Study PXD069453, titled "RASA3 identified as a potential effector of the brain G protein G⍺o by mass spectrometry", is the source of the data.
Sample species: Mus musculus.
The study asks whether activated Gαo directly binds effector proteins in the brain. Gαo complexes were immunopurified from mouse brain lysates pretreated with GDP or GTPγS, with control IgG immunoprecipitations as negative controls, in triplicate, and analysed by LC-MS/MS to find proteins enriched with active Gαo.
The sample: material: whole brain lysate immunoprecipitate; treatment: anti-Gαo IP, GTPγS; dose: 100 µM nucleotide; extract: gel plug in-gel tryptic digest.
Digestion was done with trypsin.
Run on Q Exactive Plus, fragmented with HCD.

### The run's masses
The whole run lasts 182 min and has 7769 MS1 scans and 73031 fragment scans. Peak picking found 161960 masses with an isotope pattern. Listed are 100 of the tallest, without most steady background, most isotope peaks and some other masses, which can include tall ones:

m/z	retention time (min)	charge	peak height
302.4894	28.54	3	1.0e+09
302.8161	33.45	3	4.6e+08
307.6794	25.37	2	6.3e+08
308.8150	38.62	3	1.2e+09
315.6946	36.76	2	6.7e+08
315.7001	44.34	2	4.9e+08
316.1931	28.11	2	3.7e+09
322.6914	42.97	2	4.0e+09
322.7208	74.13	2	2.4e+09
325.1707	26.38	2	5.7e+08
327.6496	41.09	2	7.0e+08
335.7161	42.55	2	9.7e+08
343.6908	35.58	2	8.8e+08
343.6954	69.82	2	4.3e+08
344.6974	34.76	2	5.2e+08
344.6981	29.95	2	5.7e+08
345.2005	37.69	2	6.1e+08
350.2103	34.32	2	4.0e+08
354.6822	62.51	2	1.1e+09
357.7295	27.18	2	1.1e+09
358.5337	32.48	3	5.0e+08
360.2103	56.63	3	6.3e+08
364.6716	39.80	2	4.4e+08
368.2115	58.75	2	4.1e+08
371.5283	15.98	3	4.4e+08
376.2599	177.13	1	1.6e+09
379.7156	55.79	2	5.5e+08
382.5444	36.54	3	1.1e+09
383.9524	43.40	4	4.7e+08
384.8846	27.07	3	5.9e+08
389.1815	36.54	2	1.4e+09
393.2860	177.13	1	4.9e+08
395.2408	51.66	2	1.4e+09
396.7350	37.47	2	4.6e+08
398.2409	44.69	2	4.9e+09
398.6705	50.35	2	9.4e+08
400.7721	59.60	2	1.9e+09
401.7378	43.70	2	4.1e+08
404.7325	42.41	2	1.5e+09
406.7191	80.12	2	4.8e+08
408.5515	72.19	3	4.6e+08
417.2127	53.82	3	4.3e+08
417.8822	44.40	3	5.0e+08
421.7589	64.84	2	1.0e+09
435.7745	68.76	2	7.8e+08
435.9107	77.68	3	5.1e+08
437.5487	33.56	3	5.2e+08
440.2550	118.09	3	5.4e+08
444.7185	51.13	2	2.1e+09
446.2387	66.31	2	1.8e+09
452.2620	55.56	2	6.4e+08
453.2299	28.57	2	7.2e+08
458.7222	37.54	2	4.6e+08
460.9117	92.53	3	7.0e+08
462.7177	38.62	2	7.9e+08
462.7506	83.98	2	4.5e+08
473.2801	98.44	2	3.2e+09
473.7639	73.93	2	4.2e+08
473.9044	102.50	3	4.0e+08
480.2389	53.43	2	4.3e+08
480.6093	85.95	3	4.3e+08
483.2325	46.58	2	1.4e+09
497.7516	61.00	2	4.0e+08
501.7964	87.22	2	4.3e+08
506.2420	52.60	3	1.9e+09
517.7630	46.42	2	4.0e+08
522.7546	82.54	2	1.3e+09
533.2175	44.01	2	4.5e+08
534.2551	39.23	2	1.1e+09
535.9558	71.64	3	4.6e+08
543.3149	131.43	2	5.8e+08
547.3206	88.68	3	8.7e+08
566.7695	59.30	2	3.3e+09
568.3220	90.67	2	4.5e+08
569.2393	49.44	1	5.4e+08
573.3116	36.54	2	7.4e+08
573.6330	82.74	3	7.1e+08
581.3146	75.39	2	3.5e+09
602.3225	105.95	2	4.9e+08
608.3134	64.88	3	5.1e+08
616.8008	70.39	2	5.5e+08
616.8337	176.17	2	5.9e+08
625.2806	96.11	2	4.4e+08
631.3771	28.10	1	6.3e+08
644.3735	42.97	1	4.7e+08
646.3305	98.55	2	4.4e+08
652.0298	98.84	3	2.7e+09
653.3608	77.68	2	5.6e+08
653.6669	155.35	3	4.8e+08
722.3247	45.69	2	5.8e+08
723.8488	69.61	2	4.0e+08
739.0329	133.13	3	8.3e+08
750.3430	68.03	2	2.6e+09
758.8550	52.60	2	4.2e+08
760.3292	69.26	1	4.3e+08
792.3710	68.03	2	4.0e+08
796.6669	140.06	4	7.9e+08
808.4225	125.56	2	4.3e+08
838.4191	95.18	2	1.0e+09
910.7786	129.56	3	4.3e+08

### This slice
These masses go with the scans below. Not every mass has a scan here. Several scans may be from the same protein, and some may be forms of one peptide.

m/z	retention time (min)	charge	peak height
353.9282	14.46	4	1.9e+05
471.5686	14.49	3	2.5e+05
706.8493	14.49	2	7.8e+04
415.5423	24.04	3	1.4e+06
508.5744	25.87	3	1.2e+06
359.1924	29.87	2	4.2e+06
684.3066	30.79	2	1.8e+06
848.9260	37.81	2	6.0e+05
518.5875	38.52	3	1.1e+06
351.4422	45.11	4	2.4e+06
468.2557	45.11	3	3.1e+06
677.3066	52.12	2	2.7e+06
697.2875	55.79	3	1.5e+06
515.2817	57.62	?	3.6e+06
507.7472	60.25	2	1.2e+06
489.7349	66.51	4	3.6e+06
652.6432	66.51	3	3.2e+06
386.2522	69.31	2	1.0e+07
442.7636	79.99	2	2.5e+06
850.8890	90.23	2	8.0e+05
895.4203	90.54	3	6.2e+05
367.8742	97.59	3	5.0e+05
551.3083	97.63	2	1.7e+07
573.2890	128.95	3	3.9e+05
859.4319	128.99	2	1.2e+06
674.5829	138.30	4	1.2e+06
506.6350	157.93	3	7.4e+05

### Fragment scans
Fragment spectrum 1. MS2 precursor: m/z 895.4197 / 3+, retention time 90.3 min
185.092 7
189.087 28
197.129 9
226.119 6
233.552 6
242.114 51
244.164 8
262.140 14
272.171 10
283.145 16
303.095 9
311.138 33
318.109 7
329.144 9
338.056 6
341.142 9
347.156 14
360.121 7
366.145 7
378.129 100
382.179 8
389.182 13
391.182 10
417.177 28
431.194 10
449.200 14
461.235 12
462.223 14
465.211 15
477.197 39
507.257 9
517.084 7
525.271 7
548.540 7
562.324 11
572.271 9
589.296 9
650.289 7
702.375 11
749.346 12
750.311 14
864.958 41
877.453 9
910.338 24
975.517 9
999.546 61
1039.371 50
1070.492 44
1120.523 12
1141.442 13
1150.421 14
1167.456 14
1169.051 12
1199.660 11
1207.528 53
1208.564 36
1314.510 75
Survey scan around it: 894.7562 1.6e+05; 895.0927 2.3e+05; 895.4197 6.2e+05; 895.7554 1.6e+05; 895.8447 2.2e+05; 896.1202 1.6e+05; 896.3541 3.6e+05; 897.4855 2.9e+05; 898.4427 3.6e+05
Assignment: STASPVPC(cam)EEQC(cam)HSLPTVLQGQEK with an M+2 precursor
How sure: more likely than not, 70%
Also possible: STASPVPC(cam)EEQ(deam)C(cam)HSLPTVLQGQEK with an M+1 precursor - less likely, 20%
The 1 Da shift has two readings: isotope or deamidation.
Assigned peaks under the best match:
m/z 189.087: b(2)
m/z 242.114: b(3)-H2O
m/z 329.144: b(4)-H2O
m/z 347.156: b(4)
m/z 461.235: y(4)
m/z 525.271: b(6)-H2O
m/z 572.271: y(5)-NH3
m/z 589.296: y(5)
m/z 702.375: y(6)
m/z 999.546: y(9)
m/z 1070.492: y(18)²⁺
m/z 1199.660: y(11)

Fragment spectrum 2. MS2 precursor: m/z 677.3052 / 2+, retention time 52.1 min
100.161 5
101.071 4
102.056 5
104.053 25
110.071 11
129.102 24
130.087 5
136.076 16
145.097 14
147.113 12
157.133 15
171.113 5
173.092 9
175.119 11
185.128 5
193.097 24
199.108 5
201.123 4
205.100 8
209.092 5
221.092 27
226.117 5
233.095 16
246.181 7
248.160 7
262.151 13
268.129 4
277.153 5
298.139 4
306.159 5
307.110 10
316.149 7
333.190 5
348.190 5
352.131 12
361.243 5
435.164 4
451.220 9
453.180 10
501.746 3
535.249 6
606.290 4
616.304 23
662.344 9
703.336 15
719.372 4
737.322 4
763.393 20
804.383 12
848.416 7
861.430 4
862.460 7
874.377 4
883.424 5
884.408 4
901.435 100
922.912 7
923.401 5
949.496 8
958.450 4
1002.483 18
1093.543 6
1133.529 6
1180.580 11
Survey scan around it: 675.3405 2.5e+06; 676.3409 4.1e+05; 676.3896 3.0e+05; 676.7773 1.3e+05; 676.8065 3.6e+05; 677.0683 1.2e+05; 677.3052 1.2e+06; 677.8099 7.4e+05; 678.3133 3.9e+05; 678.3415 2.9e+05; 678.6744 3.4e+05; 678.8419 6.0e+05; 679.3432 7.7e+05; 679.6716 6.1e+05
Assignment: GYMTPTSPAGSER
How sure: highly likely, 90%
Also possible: -
Assigned peaks:
m/z 102.056: Imm-E
m/z 104.053: Imm-M
m/z 136.076: Imm-Y
m/z 171.113: int. TP-CO
m/z 175.119: y(1)
m/z 193.097: a(2)
m/z 199.108: int. TP
m/z 205.100: int. MT-CO
m/z 221.092: b(2)
m/z 226.117: int. PAG
m/z 233.095: int. MT
m/z 352.131: b(3)
m/z 435.164: b(4)-H2O
m/z 451.220: y(9)²⁺
m/z 453.180: b(4)
m/z 501.746: y(10)²⁺
m/z 616.304: y(6)
m/z 703.336: y(7)
m/z 804.383: y(8)
m/z 883.424: y(9)-H2O
m/z 884.408: y(9)-NH3
m/z 901.435: y(9)
m/z 1002.483: y(10)
m/z 1133.529: y(11)

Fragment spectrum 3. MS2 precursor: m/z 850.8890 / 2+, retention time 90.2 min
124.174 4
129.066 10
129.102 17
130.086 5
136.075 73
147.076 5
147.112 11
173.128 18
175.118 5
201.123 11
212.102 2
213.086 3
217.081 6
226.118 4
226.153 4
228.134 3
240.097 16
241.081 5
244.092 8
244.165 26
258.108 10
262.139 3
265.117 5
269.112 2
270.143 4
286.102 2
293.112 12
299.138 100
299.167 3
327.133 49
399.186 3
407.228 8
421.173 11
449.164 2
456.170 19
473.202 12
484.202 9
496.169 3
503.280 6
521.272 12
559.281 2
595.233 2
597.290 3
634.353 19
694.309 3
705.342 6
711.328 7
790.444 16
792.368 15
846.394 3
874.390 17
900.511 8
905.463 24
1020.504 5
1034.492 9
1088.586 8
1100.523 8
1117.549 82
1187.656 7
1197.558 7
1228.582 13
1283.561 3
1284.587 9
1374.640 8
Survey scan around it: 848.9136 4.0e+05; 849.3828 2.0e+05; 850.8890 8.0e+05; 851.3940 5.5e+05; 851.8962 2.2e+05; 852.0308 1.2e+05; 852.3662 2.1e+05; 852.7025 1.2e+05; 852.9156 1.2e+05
Assignment: YYEQPDN(deam)GVLNYPK
How sure: almost certain, 99%
Also possible: -
Assigned peaks:
m/z 129.102: y(1)-H2O
m/z 130.086: y(1)-NH3
m/z 136.075: Imm-Y
m/z 147.112: y(1)
m/z 213.086: int. PD
m/z 226.118: int. QP
m/z 226.153: y(2)-H2O
m/z 228.134: int. LN
m/z 240.097: int. EQ-H2O
m/z 244.165: y(2)
m/z 258.108: int. EQ
m/z 265.117: int. YE-CO
m/z 293.112: int. YE
m/z 299.138: a(2)
m/z 327.133: b(2)
m/z 407.228: y(3)
m/z 421.173: int. YEQ
m/z 456.170: b(3)
m/z 484.202: int. PDN(deam)GV
m/z 521.272: y(4)
m/z 559.281: y(10)²⁺
m/z 597.290: int. PDN(deam)GVL
m/z 634.353: y(5)
m/z 790.444: y(7)
m/z 905.463: y(8)
m/z 1020.504: y(9)
m/z 1100.523: y(10)-NH3
m/z 1117.549: y(10)
m/z 1228.582: y(11)-NH3
m/z 1374.640: y(12)

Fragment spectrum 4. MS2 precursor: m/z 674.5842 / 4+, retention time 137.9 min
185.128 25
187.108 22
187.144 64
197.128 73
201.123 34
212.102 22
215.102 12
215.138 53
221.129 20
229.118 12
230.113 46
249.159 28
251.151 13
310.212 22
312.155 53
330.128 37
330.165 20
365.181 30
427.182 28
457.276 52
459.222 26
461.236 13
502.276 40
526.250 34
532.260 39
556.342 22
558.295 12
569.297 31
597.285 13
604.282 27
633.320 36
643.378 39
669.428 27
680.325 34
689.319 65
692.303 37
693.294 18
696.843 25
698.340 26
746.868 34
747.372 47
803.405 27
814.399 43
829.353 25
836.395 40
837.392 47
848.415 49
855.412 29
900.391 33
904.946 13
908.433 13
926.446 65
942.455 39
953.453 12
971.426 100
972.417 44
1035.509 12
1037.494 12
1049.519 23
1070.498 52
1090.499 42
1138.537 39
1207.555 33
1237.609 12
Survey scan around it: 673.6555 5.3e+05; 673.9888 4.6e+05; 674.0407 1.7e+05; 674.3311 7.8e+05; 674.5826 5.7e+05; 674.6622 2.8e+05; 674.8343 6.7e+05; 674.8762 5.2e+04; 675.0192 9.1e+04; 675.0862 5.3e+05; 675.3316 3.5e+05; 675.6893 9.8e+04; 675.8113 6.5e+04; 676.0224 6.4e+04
Assignment: no reliable match
Part of the spectrum fits: APVDDVTLDYLTALHVAAHC(cam)GHYR, 4+, precursor 674.33. Ions: y(4) 532.260, b(6) 597.285, b(7) 698.340, y(6) 829.353, y(7) 900.391, b(9) 926.446, y(8) 971.426, y(9) 1070.498, y(10) 1207.555

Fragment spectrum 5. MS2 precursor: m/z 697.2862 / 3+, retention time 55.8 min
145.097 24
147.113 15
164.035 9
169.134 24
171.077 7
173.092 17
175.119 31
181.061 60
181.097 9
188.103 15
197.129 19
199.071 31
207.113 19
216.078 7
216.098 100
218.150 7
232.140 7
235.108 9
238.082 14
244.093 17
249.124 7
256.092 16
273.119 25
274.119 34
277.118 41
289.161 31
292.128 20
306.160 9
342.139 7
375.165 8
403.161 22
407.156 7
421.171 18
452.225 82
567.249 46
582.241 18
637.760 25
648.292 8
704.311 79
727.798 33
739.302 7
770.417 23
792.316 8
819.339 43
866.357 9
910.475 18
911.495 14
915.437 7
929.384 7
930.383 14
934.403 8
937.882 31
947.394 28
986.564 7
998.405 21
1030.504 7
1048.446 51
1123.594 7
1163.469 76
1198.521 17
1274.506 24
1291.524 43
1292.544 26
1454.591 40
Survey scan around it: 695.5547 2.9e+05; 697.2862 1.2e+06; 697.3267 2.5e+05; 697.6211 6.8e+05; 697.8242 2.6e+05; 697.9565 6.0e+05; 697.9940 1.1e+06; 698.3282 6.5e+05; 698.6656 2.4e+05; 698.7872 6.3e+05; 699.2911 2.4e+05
Assignment: SQGSFEYQDTQDHDYGGR
How sure: almost certain, 99%
Also possible: -
Assigned peaks:
m/z 175.119: y(1)
m/z 188.103: a(2)
m/z 199.071: b(2)-NH3
m/z 207.113: int. SF-CO
m/z 216.098: b(2)
m/z 232.140: y(2)
m/z 235.108: int. SF
m/z 244.093: int. QD
m/z 249.124: int. FE-CO
m/z 256.092: b(3)-NH3
m/z 273.119: b(3)
m/z 277.118: int. FE
m/z 289.161: y(3)
m/z 292.128: int. YQ
m/z 342.139: b(4)-H2O
m/z 403.161: int. EYQ-H2O
m/z 407.156: int. YQD
m/z 421.171: int. EYQ
m/z 452.225: y(4)
m/z 567.249: y(5)
m/z 582.241: y(10)²⁺
m/z 637.760: y(11)-NH3²⁺
m/z 704.311: y(6)
m/z 727.798: y(12)²⁺
m/z 792.316: y(13)²⁺
m/z 819.339: y(7)
m/z 929.384: y(8)-H2O
m/z 937.882: y(16)²⁺
m/z 947.394: y(8)
m/z 1048.446: y(9)
m/z 1163.469: y(10)
m/z 1274.506: y(11)-NH3
m/z 1291.524: y(11)
m/z 1454.591: y(12)

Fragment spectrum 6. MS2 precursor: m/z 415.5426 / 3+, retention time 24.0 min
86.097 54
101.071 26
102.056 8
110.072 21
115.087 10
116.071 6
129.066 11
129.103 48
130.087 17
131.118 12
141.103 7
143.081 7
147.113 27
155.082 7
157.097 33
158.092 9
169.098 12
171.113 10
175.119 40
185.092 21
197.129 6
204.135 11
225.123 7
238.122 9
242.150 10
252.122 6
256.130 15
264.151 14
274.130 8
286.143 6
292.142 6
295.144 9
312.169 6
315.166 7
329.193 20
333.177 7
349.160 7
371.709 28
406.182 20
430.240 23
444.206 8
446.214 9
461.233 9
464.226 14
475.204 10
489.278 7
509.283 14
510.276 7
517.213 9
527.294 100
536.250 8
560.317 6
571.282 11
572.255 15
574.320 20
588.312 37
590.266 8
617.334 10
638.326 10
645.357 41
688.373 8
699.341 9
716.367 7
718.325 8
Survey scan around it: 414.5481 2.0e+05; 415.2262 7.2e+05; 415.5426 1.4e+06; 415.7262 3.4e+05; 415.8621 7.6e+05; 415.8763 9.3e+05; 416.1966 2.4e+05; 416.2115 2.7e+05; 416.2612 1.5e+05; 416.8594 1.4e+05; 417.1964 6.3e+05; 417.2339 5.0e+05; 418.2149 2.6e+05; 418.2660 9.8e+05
Assignment: GPHGGPSQPTGPR
How sure: almost certain, 99%
Also possible: -
Assigned peaks:
m/z 101.071: Imm-Q
m/z 110.072: Imm-H
m/z 155.082: b(2)
m/z 158.092: y(1)-NH3
m/z 175.119: y(1)
m/z 252.122: b(6)²⁺
m/z 256.130: int. PTG
m/z 264.151: y(5)²⁺
m/z 274.130: b(3)-H2O
m/z 292.142: b(3)
m/z 312.169: y(3)-NH3
m/z 329.193: y(3)
m/z 349.160: b(4)
m/z 406.182: b(5)
m/z 430.240: y(4)
m/z 446.214: int. PHGGP
m/z 509.283: y(5)-H2O
m/z 527.294: y(5)
m/z 572.255: b(7)-H2O
m/z 590.266: b(7)
m/z 638.326: y(6)-NH3
m/z 718.325: b(8)

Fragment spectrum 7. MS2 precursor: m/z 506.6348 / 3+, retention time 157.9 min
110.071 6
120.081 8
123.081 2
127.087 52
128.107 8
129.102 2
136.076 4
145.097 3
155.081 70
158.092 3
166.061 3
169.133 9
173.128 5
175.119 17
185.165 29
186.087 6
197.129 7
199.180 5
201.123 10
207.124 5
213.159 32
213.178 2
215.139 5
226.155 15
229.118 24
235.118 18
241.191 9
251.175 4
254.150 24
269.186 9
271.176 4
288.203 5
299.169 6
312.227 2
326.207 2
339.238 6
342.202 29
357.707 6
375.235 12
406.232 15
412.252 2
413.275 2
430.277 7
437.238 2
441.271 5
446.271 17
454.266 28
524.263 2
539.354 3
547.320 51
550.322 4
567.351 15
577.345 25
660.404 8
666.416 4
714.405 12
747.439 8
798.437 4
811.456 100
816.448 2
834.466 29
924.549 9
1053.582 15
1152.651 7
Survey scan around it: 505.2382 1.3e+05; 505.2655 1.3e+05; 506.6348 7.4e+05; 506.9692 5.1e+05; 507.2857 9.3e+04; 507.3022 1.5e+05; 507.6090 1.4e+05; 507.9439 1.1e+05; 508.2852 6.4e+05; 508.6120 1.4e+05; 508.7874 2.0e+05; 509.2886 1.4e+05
Assignment: not identified

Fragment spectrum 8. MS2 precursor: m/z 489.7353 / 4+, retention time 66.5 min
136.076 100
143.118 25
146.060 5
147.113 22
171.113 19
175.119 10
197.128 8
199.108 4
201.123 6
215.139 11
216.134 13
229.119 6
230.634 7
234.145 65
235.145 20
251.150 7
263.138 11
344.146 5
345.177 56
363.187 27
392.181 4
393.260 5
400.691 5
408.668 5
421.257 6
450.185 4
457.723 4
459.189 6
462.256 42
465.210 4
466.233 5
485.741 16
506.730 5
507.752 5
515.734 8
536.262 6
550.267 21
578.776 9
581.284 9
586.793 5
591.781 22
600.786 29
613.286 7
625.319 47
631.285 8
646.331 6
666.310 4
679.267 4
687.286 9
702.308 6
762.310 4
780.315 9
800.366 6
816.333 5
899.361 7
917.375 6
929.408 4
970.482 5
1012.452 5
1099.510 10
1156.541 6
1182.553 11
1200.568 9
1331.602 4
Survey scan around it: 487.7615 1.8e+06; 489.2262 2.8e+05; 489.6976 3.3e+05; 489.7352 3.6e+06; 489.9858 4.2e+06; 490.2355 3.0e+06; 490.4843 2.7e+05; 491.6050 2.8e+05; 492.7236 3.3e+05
Assignment: AVIHYRDDETMYVESK
How sure: almost certain, 99%
Also possible: -
Assigned peaks:
m/z 136.076: Imm-Y
m/z 143.118: a(2)
m/z 147.113: y(1)
m/z 171.113: b(2)
m/z 201.123: int. VE-CO
m/z 216.134: y(2)-H2O
m/z 229.119: int. VE
m/z 234.145: y(2)
m/z 235.145: int. YV-CO
m/z 251.150: int. IH
m/z 263.138: int. YV
m/z 345.177: y(3)-H2O
m/z 363.187: y(3)
m/z 392.181: int. YVE
m/z 393.260: a(4)
m/z 421.257: b(4)
m/z 462.256: y(4)
m/z 485.741: b(8)²⁺
m/z 550.267: b(9)²⁺
m/z 591.781: b(10)-H2O²⁺
m/z 600.786: b(10)²⁺
m/z 625.319: y(5)
m/z 666.310: b(11)²⁺
m/z 970.482: b(8)
m/z 1099.510: b(9)
m/z 1182.553: b(10)-H2O
m/z 1200.568: b(10)
m/z 1331.602: b(11)

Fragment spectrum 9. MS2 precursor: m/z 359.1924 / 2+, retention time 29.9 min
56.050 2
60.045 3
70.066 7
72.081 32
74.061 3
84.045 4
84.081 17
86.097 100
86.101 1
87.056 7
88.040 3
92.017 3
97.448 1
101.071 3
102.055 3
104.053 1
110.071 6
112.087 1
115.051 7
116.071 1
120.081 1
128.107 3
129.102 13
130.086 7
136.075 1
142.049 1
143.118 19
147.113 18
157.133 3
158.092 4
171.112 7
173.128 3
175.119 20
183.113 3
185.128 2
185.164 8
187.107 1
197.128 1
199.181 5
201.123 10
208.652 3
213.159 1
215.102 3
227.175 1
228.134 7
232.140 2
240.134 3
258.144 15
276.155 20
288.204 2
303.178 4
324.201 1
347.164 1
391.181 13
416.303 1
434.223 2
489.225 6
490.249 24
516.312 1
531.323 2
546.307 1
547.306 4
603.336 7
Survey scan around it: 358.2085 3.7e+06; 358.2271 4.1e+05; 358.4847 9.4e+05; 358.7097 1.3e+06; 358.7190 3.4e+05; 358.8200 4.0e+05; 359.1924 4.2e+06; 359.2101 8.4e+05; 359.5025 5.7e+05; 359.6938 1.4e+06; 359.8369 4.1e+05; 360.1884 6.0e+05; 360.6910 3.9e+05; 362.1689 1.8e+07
Assignment: GGLVDEK
How sure: almost certain, 98%
Also possible: -
Assigned peaks:
m/z 72.081: Imm-V
m/z 84.045: Imm-E-H2O
m/z 84.081: Imm-K-NH3
m/z 86.097: Imm-L/I
m/z 87.056: a(2)
m/z 88.040: Imm-D
m/z 102.055: Imm-E
m/z 115.051: b(2)
m/z 129.102: y(1)-H2O
m/z 130.086: y(1)-NH3
m/z 143.118: int. GL-CO
m/z 147.113: y(1)
m/z 171.112: int. GL
m/z 185.164: int. LV-CO
m/z 187.107: int. VD-CO
m/z 213.159: int. LV
m/z 215.102: int. VD
m/z 228.134: b(3)
m/z 258.144: y(2)-H2O
m/z 276.155: y(2)
m/z 391.181: y(3)
m/z 490.249: y(4)
m/z 603.336: y(5)

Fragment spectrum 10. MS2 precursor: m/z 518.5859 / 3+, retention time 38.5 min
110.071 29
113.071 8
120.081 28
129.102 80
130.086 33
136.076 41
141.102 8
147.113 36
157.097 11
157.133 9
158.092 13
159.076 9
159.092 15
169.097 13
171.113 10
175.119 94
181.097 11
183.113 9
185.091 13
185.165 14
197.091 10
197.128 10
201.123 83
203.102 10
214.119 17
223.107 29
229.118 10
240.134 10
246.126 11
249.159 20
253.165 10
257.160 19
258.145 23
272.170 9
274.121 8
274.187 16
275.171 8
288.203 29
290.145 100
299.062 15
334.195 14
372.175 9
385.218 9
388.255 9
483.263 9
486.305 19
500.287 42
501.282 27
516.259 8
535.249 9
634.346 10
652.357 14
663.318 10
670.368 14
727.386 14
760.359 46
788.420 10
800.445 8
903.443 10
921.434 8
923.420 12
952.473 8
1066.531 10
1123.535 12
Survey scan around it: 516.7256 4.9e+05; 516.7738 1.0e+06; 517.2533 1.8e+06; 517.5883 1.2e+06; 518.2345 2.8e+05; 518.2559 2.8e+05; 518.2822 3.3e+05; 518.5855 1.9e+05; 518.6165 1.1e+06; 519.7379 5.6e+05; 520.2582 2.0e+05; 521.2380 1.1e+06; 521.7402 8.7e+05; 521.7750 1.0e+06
Assignment: DITTGYDSSQPNKK
How sure: almost certain, 99%
Also possible: -
Assigned peaks:
m/z 129.102: y(1)-H2O
m/z 130.086: y(1)-NH3
m/z 136.076: Imm-Y
m/z 147.113: y(1)
m/z 201.123: a(2)
m/z 229.118: b(2)
m/z 486.305: y(4)
m/z 663.318: y(12)²⁺
m/z 788.420: y(7)
m/z 903.443: y(8)
m/z 1066.531: y(9)
m/z 1123.535: y(10)

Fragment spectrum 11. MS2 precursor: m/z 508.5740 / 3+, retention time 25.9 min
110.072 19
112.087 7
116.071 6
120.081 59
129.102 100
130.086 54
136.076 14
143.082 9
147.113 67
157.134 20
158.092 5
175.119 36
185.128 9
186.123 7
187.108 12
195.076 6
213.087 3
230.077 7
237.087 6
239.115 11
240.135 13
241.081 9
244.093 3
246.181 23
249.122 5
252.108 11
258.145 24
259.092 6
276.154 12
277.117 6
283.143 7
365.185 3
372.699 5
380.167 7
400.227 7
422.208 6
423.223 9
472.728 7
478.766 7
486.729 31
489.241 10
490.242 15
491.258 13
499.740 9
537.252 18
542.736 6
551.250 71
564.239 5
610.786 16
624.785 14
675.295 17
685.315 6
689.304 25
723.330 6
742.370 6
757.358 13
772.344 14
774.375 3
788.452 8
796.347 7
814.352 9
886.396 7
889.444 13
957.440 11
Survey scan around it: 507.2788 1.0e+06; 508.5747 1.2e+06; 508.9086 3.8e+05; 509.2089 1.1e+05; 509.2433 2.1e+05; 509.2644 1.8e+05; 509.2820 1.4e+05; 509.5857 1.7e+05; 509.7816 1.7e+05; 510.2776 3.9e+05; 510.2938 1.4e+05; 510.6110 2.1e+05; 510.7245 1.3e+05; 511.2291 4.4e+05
Assignment: RRGETENEEFEK
How sure: almost certain, 99%
Also possible: -
Assigned peaks:
m/z 112.087: Imm-R-NH3
m/z 120.081: Imm-F
m/z 129.102: y(1)-H2O
m/z 130.086: y(1)-NH3
m/z 147.113: y(1)
m/z 241.081: int. EE-H2O
m/z 244.093: int. EN
m/z 249.122: int. EF-CO
m/z 258.145: y(2)-H2O
m/z 259.092: int. EE
m/z 276.154: y(2)
m/z 277.117: int. EF
m/z 365.185: b(6)²⁺
m/z 422.208: b(7)²⁺
m/z 423.223: y(3)
m/z 486.729: b(8)²⁺
m/z 542.736: b(9)-NH3²⁺
m/z 551.250: b(9)²⁺
m/z 624.785: b(10)²⁺
m/z 675.295: y(11)-H2O²⁺
m/z 689.304: b(11)²⁺

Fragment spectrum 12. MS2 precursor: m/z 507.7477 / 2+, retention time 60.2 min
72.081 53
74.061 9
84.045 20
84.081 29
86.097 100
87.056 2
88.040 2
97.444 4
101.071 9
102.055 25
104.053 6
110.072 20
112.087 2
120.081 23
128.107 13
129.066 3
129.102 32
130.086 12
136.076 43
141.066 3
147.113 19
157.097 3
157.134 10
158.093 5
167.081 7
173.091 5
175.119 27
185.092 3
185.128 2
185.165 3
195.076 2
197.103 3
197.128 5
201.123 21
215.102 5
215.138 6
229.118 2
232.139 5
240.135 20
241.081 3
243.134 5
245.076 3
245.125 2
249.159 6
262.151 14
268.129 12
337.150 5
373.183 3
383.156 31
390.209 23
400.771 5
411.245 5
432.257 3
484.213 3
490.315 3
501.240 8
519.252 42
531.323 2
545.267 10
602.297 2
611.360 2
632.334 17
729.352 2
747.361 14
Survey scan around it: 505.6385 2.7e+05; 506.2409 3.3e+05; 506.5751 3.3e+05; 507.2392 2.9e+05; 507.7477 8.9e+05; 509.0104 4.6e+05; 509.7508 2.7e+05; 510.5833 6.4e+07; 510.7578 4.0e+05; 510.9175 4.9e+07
Assignment: (pyro)-QGVDLEQSR
How sure: almost certain, 99%
Also possible: -
Assigned peaks:
m/z 72.081: Imm-V
m/z 84.045: a(1)
m/z 86.097: Imm-L/I
m/z 88.040: Imm-D
m/z 101.071: Imm-Q
m/z 102.055: Imm-E
m/z 112.087: Imm-R-NH3
m/z 129.102: int. GV-CO
m/z 141.066: a(2)
m/z 157.097: int. GV
m/z 158.093: y(1)-NH3
m/z 175.119: y(1)
m/z 201.123: int. DL-CO
m/z 215.102: int. VD
m/z 215.138: int. LE-CO
m/z 229.118: int. DL
m/z 240.135: a(3)
m/z 243.134: int. LE
m/z 245.125: y(2)-NH3
m/z 262.151: y(2)
m/z 268.129: b(3)
m/z 373.183: y(3)-NH3
m/z 383.156: b(4)
m/z 390.209: y(3)
m/z 501.240: y(4)-H2O
m/z 519.252: y(4)
m/z 632.334: y(5)
m/z 729.352: y(6)-H2O
m/z 747.361: y(6)

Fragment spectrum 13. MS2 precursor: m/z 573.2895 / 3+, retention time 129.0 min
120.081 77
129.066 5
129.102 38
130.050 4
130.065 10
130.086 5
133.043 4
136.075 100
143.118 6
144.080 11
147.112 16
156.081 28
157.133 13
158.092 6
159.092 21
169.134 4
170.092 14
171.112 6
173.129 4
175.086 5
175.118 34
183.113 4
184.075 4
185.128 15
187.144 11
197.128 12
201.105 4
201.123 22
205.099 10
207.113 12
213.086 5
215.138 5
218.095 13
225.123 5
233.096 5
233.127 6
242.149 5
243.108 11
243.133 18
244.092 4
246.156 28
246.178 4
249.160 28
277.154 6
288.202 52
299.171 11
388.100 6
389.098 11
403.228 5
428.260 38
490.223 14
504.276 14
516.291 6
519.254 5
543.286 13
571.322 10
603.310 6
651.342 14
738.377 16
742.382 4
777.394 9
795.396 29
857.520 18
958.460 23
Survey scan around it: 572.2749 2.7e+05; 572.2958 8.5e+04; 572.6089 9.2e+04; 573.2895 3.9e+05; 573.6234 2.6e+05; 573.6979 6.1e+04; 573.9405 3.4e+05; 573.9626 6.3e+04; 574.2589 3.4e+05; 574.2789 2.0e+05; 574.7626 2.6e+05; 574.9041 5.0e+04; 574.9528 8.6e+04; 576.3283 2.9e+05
Assignment: YLGQGLQYGSFTDLR
How sure: almost certain, 99%
Also possible: -
Assigned peaks:
m/z 120.081: Imm-F
m/z 136.075: Imm-Y
m/z 143.118: int. LG-CO
m/z 158.092: y(1)-NH3
m/z 171.112: int. LG
m/z 175.118: y(1)
m/z 242.149: int. LQ
m/z 243.108: int. GQG
m/z 249.160: a(2)
m/z 277.154: b(2)
m/z 288.202: y(2)
m/z 299.171: int. LGQ
m/z 403.228: y(3)
m/z 504.276: y(4)
m/z 519.254: b(5)
m/z 651.342: y(5)
m/z 738.377: y(6)
m/z 742.382: b(7)-H2O
m/z 777.394: y(7)-H2O
m/z 795.396: y(7)
m/z 958.460: y(8)

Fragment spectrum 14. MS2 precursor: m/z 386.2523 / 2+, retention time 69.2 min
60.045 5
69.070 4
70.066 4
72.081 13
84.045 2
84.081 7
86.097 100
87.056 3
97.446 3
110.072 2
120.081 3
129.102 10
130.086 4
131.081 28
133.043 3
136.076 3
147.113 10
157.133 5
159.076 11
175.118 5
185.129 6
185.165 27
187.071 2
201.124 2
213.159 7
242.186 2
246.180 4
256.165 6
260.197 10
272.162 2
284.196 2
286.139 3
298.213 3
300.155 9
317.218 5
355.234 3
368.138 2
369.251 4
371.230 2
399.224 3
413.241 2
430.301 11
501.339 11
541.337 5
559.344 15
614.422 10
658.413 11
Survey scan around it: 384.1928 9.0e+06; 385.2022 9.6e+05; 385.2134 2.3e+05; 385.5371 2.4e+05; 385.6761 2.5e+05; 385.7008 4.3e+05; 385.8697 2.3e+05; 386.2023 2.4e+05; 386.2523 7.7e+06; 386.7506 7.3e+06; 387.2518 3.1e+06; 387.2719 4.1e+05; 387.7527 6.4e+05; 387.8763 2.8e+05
Assignment: IVEGILK
How sure: highly likely, 95%
Also possible: -
Assigned peaks:
m/z 72.081: Imm-V
m/z 84.045: Imm-E-H2O
m/z 84.081: Imm-K-NH3
m/z 86.097: Imm-L/I
m/z 129.102: y(1)-H2O
m/z 130.086: y(1)-NH3
m/z 147.113: y(1)
m/z 159.076: int. EG-CO
m/z 185.165: a(2)
m/z 187.071: int. EG
m/z 213.159: b(2)
m/z 242.186: y(2)-H2O
m/z 260.197: y(2)
m/z 284.196: int. GIL
m/z 286.139: int. VEG
m/z 300.155: int. EGI
m/z 371.230: a(4)
m/z 399.224: b(4)
m/z 413.241: int. EGIL
m/z 430.301: y(4)
m/z 541.337: y(5)-H2O
m/z 559.344: y(5)
m/z 658.413: y(6)

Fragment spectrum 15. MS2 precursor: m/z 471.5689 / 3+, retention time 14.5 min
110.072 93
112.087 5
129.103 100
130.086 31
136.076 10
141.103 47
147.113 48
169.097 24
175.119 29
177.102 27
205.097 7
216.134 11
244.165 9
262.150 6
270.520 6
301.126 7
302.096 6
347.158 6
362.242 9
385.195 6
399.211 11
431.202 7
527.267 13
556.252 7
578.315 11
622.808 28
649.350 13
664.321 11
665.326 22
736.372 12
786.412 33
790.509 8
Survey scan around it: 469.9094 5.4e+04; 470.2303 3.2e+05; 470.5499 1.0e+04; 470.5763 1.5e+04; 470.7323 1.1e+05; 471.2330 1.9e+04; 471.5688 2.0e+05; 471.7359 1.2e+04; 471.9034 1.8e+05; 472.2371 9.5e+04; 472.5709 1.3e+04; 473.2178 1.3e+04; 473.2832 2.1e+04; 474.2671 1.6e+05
Assignment: APSAYHHASESKK
How sure: almost certain, 99%
Also possible: -
Assigned peaks:
m/z 110.072: Imm-H
m/z 129.103: y(1)-H2O
m/z 130.086: y(1)-NH3
m/z 136.076: Imm-Y
m/z 141.103: a(2)
m/z 147.113: y(1)
m/z 169.097: b(2)
m/z 216.134: int. SK
m/z 362.242: y(3)
m/z 385.195: y(7)-NH3²⁺
m/z 556.252: int. PSAYH
m/z 578.315: y(5)
m/z 622.808: y(11)²⁺
m/z 649.350: y(6)
m/z 786.412: y(7)

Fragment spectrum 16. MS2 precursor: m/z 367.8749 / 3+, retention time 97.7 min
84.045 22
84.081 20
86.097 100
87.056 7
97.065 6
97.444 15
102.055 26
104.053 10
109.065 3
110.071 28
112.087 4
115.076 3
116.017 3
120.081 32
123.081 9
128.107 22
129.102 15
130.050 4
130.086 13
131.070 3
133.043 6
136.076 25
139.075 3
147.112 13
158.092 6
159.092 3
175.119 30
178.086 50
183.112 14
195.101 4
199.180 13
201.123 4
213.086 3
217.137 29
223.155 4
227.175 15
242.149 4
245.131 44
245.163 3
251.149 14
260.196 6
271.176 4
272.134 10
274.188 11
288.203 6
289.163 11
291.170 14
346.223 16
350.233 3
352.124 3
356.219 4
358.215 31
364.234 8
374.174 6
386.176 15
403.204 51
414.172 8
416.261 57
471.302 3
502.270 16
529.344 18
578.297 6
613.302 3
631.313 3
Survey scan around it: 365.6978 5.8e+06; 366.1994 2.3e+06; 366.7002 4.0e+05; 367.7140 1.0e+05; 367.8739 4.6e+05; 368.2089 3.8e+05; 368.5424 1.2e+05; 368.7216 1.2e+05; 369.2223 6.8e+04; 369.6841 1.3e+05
Assignment: MILLEVNNR
How sure: almost certain, 99%
Also possible: -
Assigned peaks:
m/z 84.045: Imm-E-H2O
m/z 86.097: Imm-L/I
m/z 87.056: Imm-N
m/z 102.055: Imm-E
m/z 104.053: Imm-M
m/z 112.087: Imm-R-NH3
m/z 158.092: y(1)-NH3
m/z 175.119: y(1)
m/z 217.137: a(2)
m/z 245.131: b(2)
m/z 272.134: y(2)-NH3
m/z 289.163: y(2)
m/z 356.219: int. LLE
m/z 358.215: b(3)
m/z 386.176: y(3)-NH3
m/z 403.204: y(3)
m/z 471.302: b(4)
m/z 502.270: y(4)
m/z 613.302: y(5)-H2O
m/z 631.313: y(5)

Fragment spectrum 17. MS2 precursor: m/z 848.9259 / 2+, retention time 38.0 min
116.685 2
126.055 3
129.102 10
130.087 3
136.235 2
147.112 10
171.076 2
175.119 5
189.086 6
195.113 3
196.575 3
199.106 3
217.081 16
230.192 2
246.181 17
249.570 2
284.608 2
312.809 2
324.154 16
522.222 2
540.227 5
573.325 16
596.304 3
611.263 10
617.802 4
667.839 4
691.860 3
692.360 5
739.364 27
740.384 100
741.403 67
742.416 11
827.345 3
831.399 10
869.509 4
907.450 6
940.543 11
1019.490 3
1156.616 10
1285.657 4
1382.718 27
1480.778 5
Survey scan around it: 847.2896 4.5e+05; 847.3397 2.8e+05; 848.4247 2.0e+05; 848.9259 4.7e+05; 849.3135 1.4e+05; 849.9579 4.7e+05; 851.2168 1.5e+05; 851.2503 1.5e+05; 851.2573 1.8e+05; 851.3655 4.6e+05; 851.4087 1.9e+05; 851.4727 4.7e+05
Assignment: unknown

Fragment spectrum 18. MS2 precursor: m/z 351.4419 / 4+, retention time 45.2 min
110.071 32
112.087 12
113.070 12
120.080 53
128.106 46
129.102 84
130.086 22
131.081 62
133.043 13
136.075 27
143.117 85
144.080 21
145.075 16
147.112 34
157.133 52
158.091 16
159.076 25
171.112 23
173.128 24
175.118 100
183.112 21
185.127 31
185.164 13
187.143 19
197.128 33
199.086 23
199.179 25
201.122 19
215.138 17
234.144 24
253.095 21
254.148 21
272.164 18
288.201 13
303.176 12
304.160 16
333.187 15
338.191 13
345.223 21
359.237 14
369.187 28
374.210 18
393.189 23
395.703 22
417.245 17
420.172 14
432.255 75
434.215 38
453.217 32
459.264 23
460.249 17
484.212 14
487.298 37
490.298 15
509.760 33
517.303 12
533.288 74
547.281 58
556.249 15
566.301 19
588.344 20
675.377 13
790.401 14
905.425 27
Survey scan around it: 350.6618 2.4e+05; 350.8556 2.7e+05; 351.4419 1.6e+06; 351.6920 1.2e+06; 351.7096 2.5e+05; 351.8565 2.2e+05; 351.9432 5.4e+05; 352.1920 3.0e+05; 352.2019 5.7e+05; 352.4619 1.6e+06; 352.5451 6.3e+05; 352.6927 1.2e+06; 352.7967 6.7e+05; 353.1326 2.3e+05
Assignment: ISALLDDKDKER
How sure: highly likely, 90%
Also possible: -
Assigned peaks:
m/z 112.087: Imm-R-NH3
m/z 158.091: y(1)-NH3
m/z 173.128: a(2)
m/z 175.118: y(1)
m/z 183.112: b(2)-H2O
m/z 201.122: b(2)
m/z 254.148: b(3)-H2O
m/z 304.160: y(2)
m/z 338.191: y(5)²⁺
m/z 395.703: y(6)²⁺
m/z 432.255: y(3)
m/z 453.217: y(7)²⁺
m/z 509.760: y(8)²⁺
m/z 547.281: y(4)
m/z 566.301: y(9)²⁺
m/z 675.377: y(5)
m/z 790.401: y(6)
m/z 905.425: y(7)

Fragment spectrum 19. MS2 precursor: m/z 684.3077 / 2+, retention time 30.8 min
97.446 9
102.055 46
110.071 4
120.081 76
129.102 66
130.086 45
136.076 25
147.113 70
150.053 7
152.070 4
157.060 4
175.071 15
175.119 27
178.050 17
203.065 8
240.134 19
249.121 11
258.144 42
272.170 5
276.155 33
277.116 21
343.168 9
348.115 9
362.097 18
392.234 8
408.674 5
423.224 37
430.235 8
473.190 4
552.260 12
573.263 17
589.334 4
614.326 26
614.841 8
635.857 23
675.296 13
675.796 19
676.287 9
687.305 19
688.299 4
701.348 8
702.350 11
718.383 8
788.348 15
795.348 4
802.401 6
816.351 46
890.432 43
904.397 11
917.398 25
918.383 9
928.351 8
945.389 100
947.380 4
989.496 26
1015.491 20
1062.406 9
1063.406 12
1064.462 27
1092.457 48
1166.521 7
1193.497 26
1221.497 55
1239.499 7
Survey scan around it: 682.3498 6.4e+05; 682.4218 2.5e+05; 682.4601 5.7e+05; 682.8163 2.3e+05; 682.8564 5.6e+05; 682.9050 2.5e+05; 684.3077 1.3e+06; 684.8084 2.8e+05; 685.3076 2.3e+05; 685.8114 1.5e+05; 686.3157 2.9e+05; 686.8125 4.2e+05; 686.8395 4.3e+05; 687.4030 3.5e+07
Against scan 11, this peptide measures about 156.10 Da lighter. Shared peaks include scan 11's y(1), y(2) and y(3). Shifted by that mass, divided by the ion's charge: that scan's b(8)²⁺ to 408.674 (b(7)²⁺ here), b(9)²⁺ to 473.190 (b(8)²⁺ here).
Assignment: RGETENEEFEK
How sure: almost certain, 99%
Also possible: -
Assigned peaks:
m/z 102.055: Imm-E
m/z 120.081: Imm-F
m/z 129.102: y(1)-H2O
m/z 130.086: y(1)-NH3
m/z 147.113: y(1)
m/z 249.121: int. EF-CO
m/z 258.144: y(2)-H2O
m/z 276.155: y(2)
m/z 277.116: int. EF
m/z 343.168: b(3)
m/z 408.674: b(7)²⁺
m/z 423.224: y(3)
m/z 473.190: b(8)²⁺
m/z 552.260: y(4)
m/z 573.263: b(5)
m/z 675.296: p-H2O²⁺
m/z 675.796: p-NH3²⁺
m/z 687.305: b(6)
m/z 788.348: a(7)
m/z 795.348: y(6)
m/z 816.351: b(7)
m/z 917.398: a(8)
m/z 928.351: b(8)-NH3
m/z 945.389: b(8)
m/z 1064.462: a(9)
m/z 1092.457: b(9)
m/z 1193.497: y(10)-H2O
m/z 1221.497: b(10)

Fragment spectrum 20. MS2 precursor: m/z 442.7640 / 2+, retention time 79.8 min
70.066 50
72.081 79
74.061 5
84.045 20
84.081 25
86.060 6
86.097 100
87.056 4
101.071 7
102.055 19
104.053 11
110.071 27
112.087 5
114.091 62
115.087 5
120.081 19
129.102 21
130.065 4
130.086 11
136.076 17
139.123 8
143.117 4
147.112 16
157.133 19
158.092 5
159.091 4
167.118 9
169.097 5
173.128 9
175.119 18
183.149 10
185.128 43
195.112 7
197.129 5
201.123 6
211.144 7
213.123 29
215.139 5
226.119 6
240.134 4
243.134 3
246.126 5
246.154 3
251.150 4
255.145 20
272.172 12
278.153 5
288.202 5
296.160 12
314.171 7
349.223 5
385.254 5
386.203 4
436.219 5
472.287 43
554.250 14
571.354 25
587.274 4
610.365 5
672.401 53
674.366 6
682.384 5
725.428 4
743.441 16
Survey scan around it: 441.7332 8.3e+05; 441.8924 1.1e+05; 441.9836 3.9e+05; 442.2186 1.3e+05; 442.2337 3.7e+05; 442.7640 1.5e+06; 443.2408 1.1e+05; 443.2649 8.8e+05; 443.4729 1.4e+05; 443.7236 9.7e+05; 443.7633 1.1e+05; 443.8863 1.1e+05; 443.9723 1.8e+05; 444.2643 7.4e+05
Assignment: no confident match

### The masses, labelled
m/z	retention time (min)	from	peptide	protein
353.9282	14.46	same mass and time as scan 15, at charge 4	APSAYHHASESKK	Bsn
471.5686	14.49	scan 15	APSAYHHASESKK	Bsn
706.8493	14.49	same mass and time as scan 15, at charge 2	APSAYHHASESKK	Bsn
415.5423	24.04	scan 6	GPHGGPSQPTGPR	Bsn
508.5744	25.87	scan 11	RRGETENEEFEK	Cald1
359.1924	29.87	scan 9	GGLVDEK	Ctbp1 (or a close relative)
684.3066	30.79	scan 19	RGETENEEFEK	Cald1
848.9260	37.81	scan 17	not assigned	-
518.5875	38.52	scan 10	DITTGYDSSQPNKK	Pgm2l1
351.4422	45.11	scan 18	ISALLDDKDKER	Ppp1r12b
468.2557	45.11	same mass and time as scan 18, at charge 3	ISALLDDKDKER	Ppp1r12b
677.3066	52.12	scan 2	GYMTPTSPAGSER	Bsn
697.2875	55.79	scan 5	SQGSFEYQDTQDHDYGGR	Bsn
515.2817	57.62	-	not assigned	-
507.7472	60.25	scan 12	(pyro)-QGVDLEQSR	Ppp1r12b
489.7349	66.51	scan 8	AVIHYRDDETMYVESK	Arpc2
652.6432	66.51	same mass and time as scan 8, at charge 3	AVIHYRDDETMYVESK	Arpc2
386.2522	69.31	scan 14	IVEGILK	Elob
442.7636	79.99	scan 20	not assigned	-
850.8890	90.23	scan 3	YYEQPDN(deam)GVLNYPK	Atp1b2
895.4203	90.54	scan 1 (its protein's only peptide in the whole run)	STASPVPC(cam)EEQC(cam)HSLPTVLQGQEK with an M+2 precursor (uncertain)	Jmy (rests on one peptide)
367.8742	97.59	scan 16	MILLEVNNR	Arpc2
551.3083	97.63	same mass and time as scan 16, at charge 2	MILLEVNNR	Arpc2
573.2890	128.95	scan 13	YLGQGLQYGSFTDLR	Bsn
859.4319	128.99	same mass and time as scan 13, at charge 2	YLGQGLQYGSFTDLR	Bsn
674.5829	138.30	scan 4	not assigned	-
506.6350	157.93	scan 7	not assigned	-

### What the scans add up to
- Scans 2, 5, 6, 13 and 15: 5 peptides of Protein bassoon (Bsn, O88737). These scans cover residues 1220-1250, 1401-1413, 2037-2051 and 3720-3732 of its 3942 residues.
- Scans 8 and 16: 2 peptides of Actin-related protein 2/3 complex subunit 2 (Arpc2, Q9CVB6). These scans cover residues 1-9 and 142-157 of its 300 residues.
- Scans 11 and 19: 2 peptides of Caldesmon 1 (Cald1, E9QA16). These scans cover residues 286-297 of its 536 residues.
- Scans 12 and 18: 2 peptides of Protein phosphatase 1 regulatory subunit 12B (Ppp1r12b, Q8BG95). These scans cover residues 180-188 and 476-487 of its 976 residues.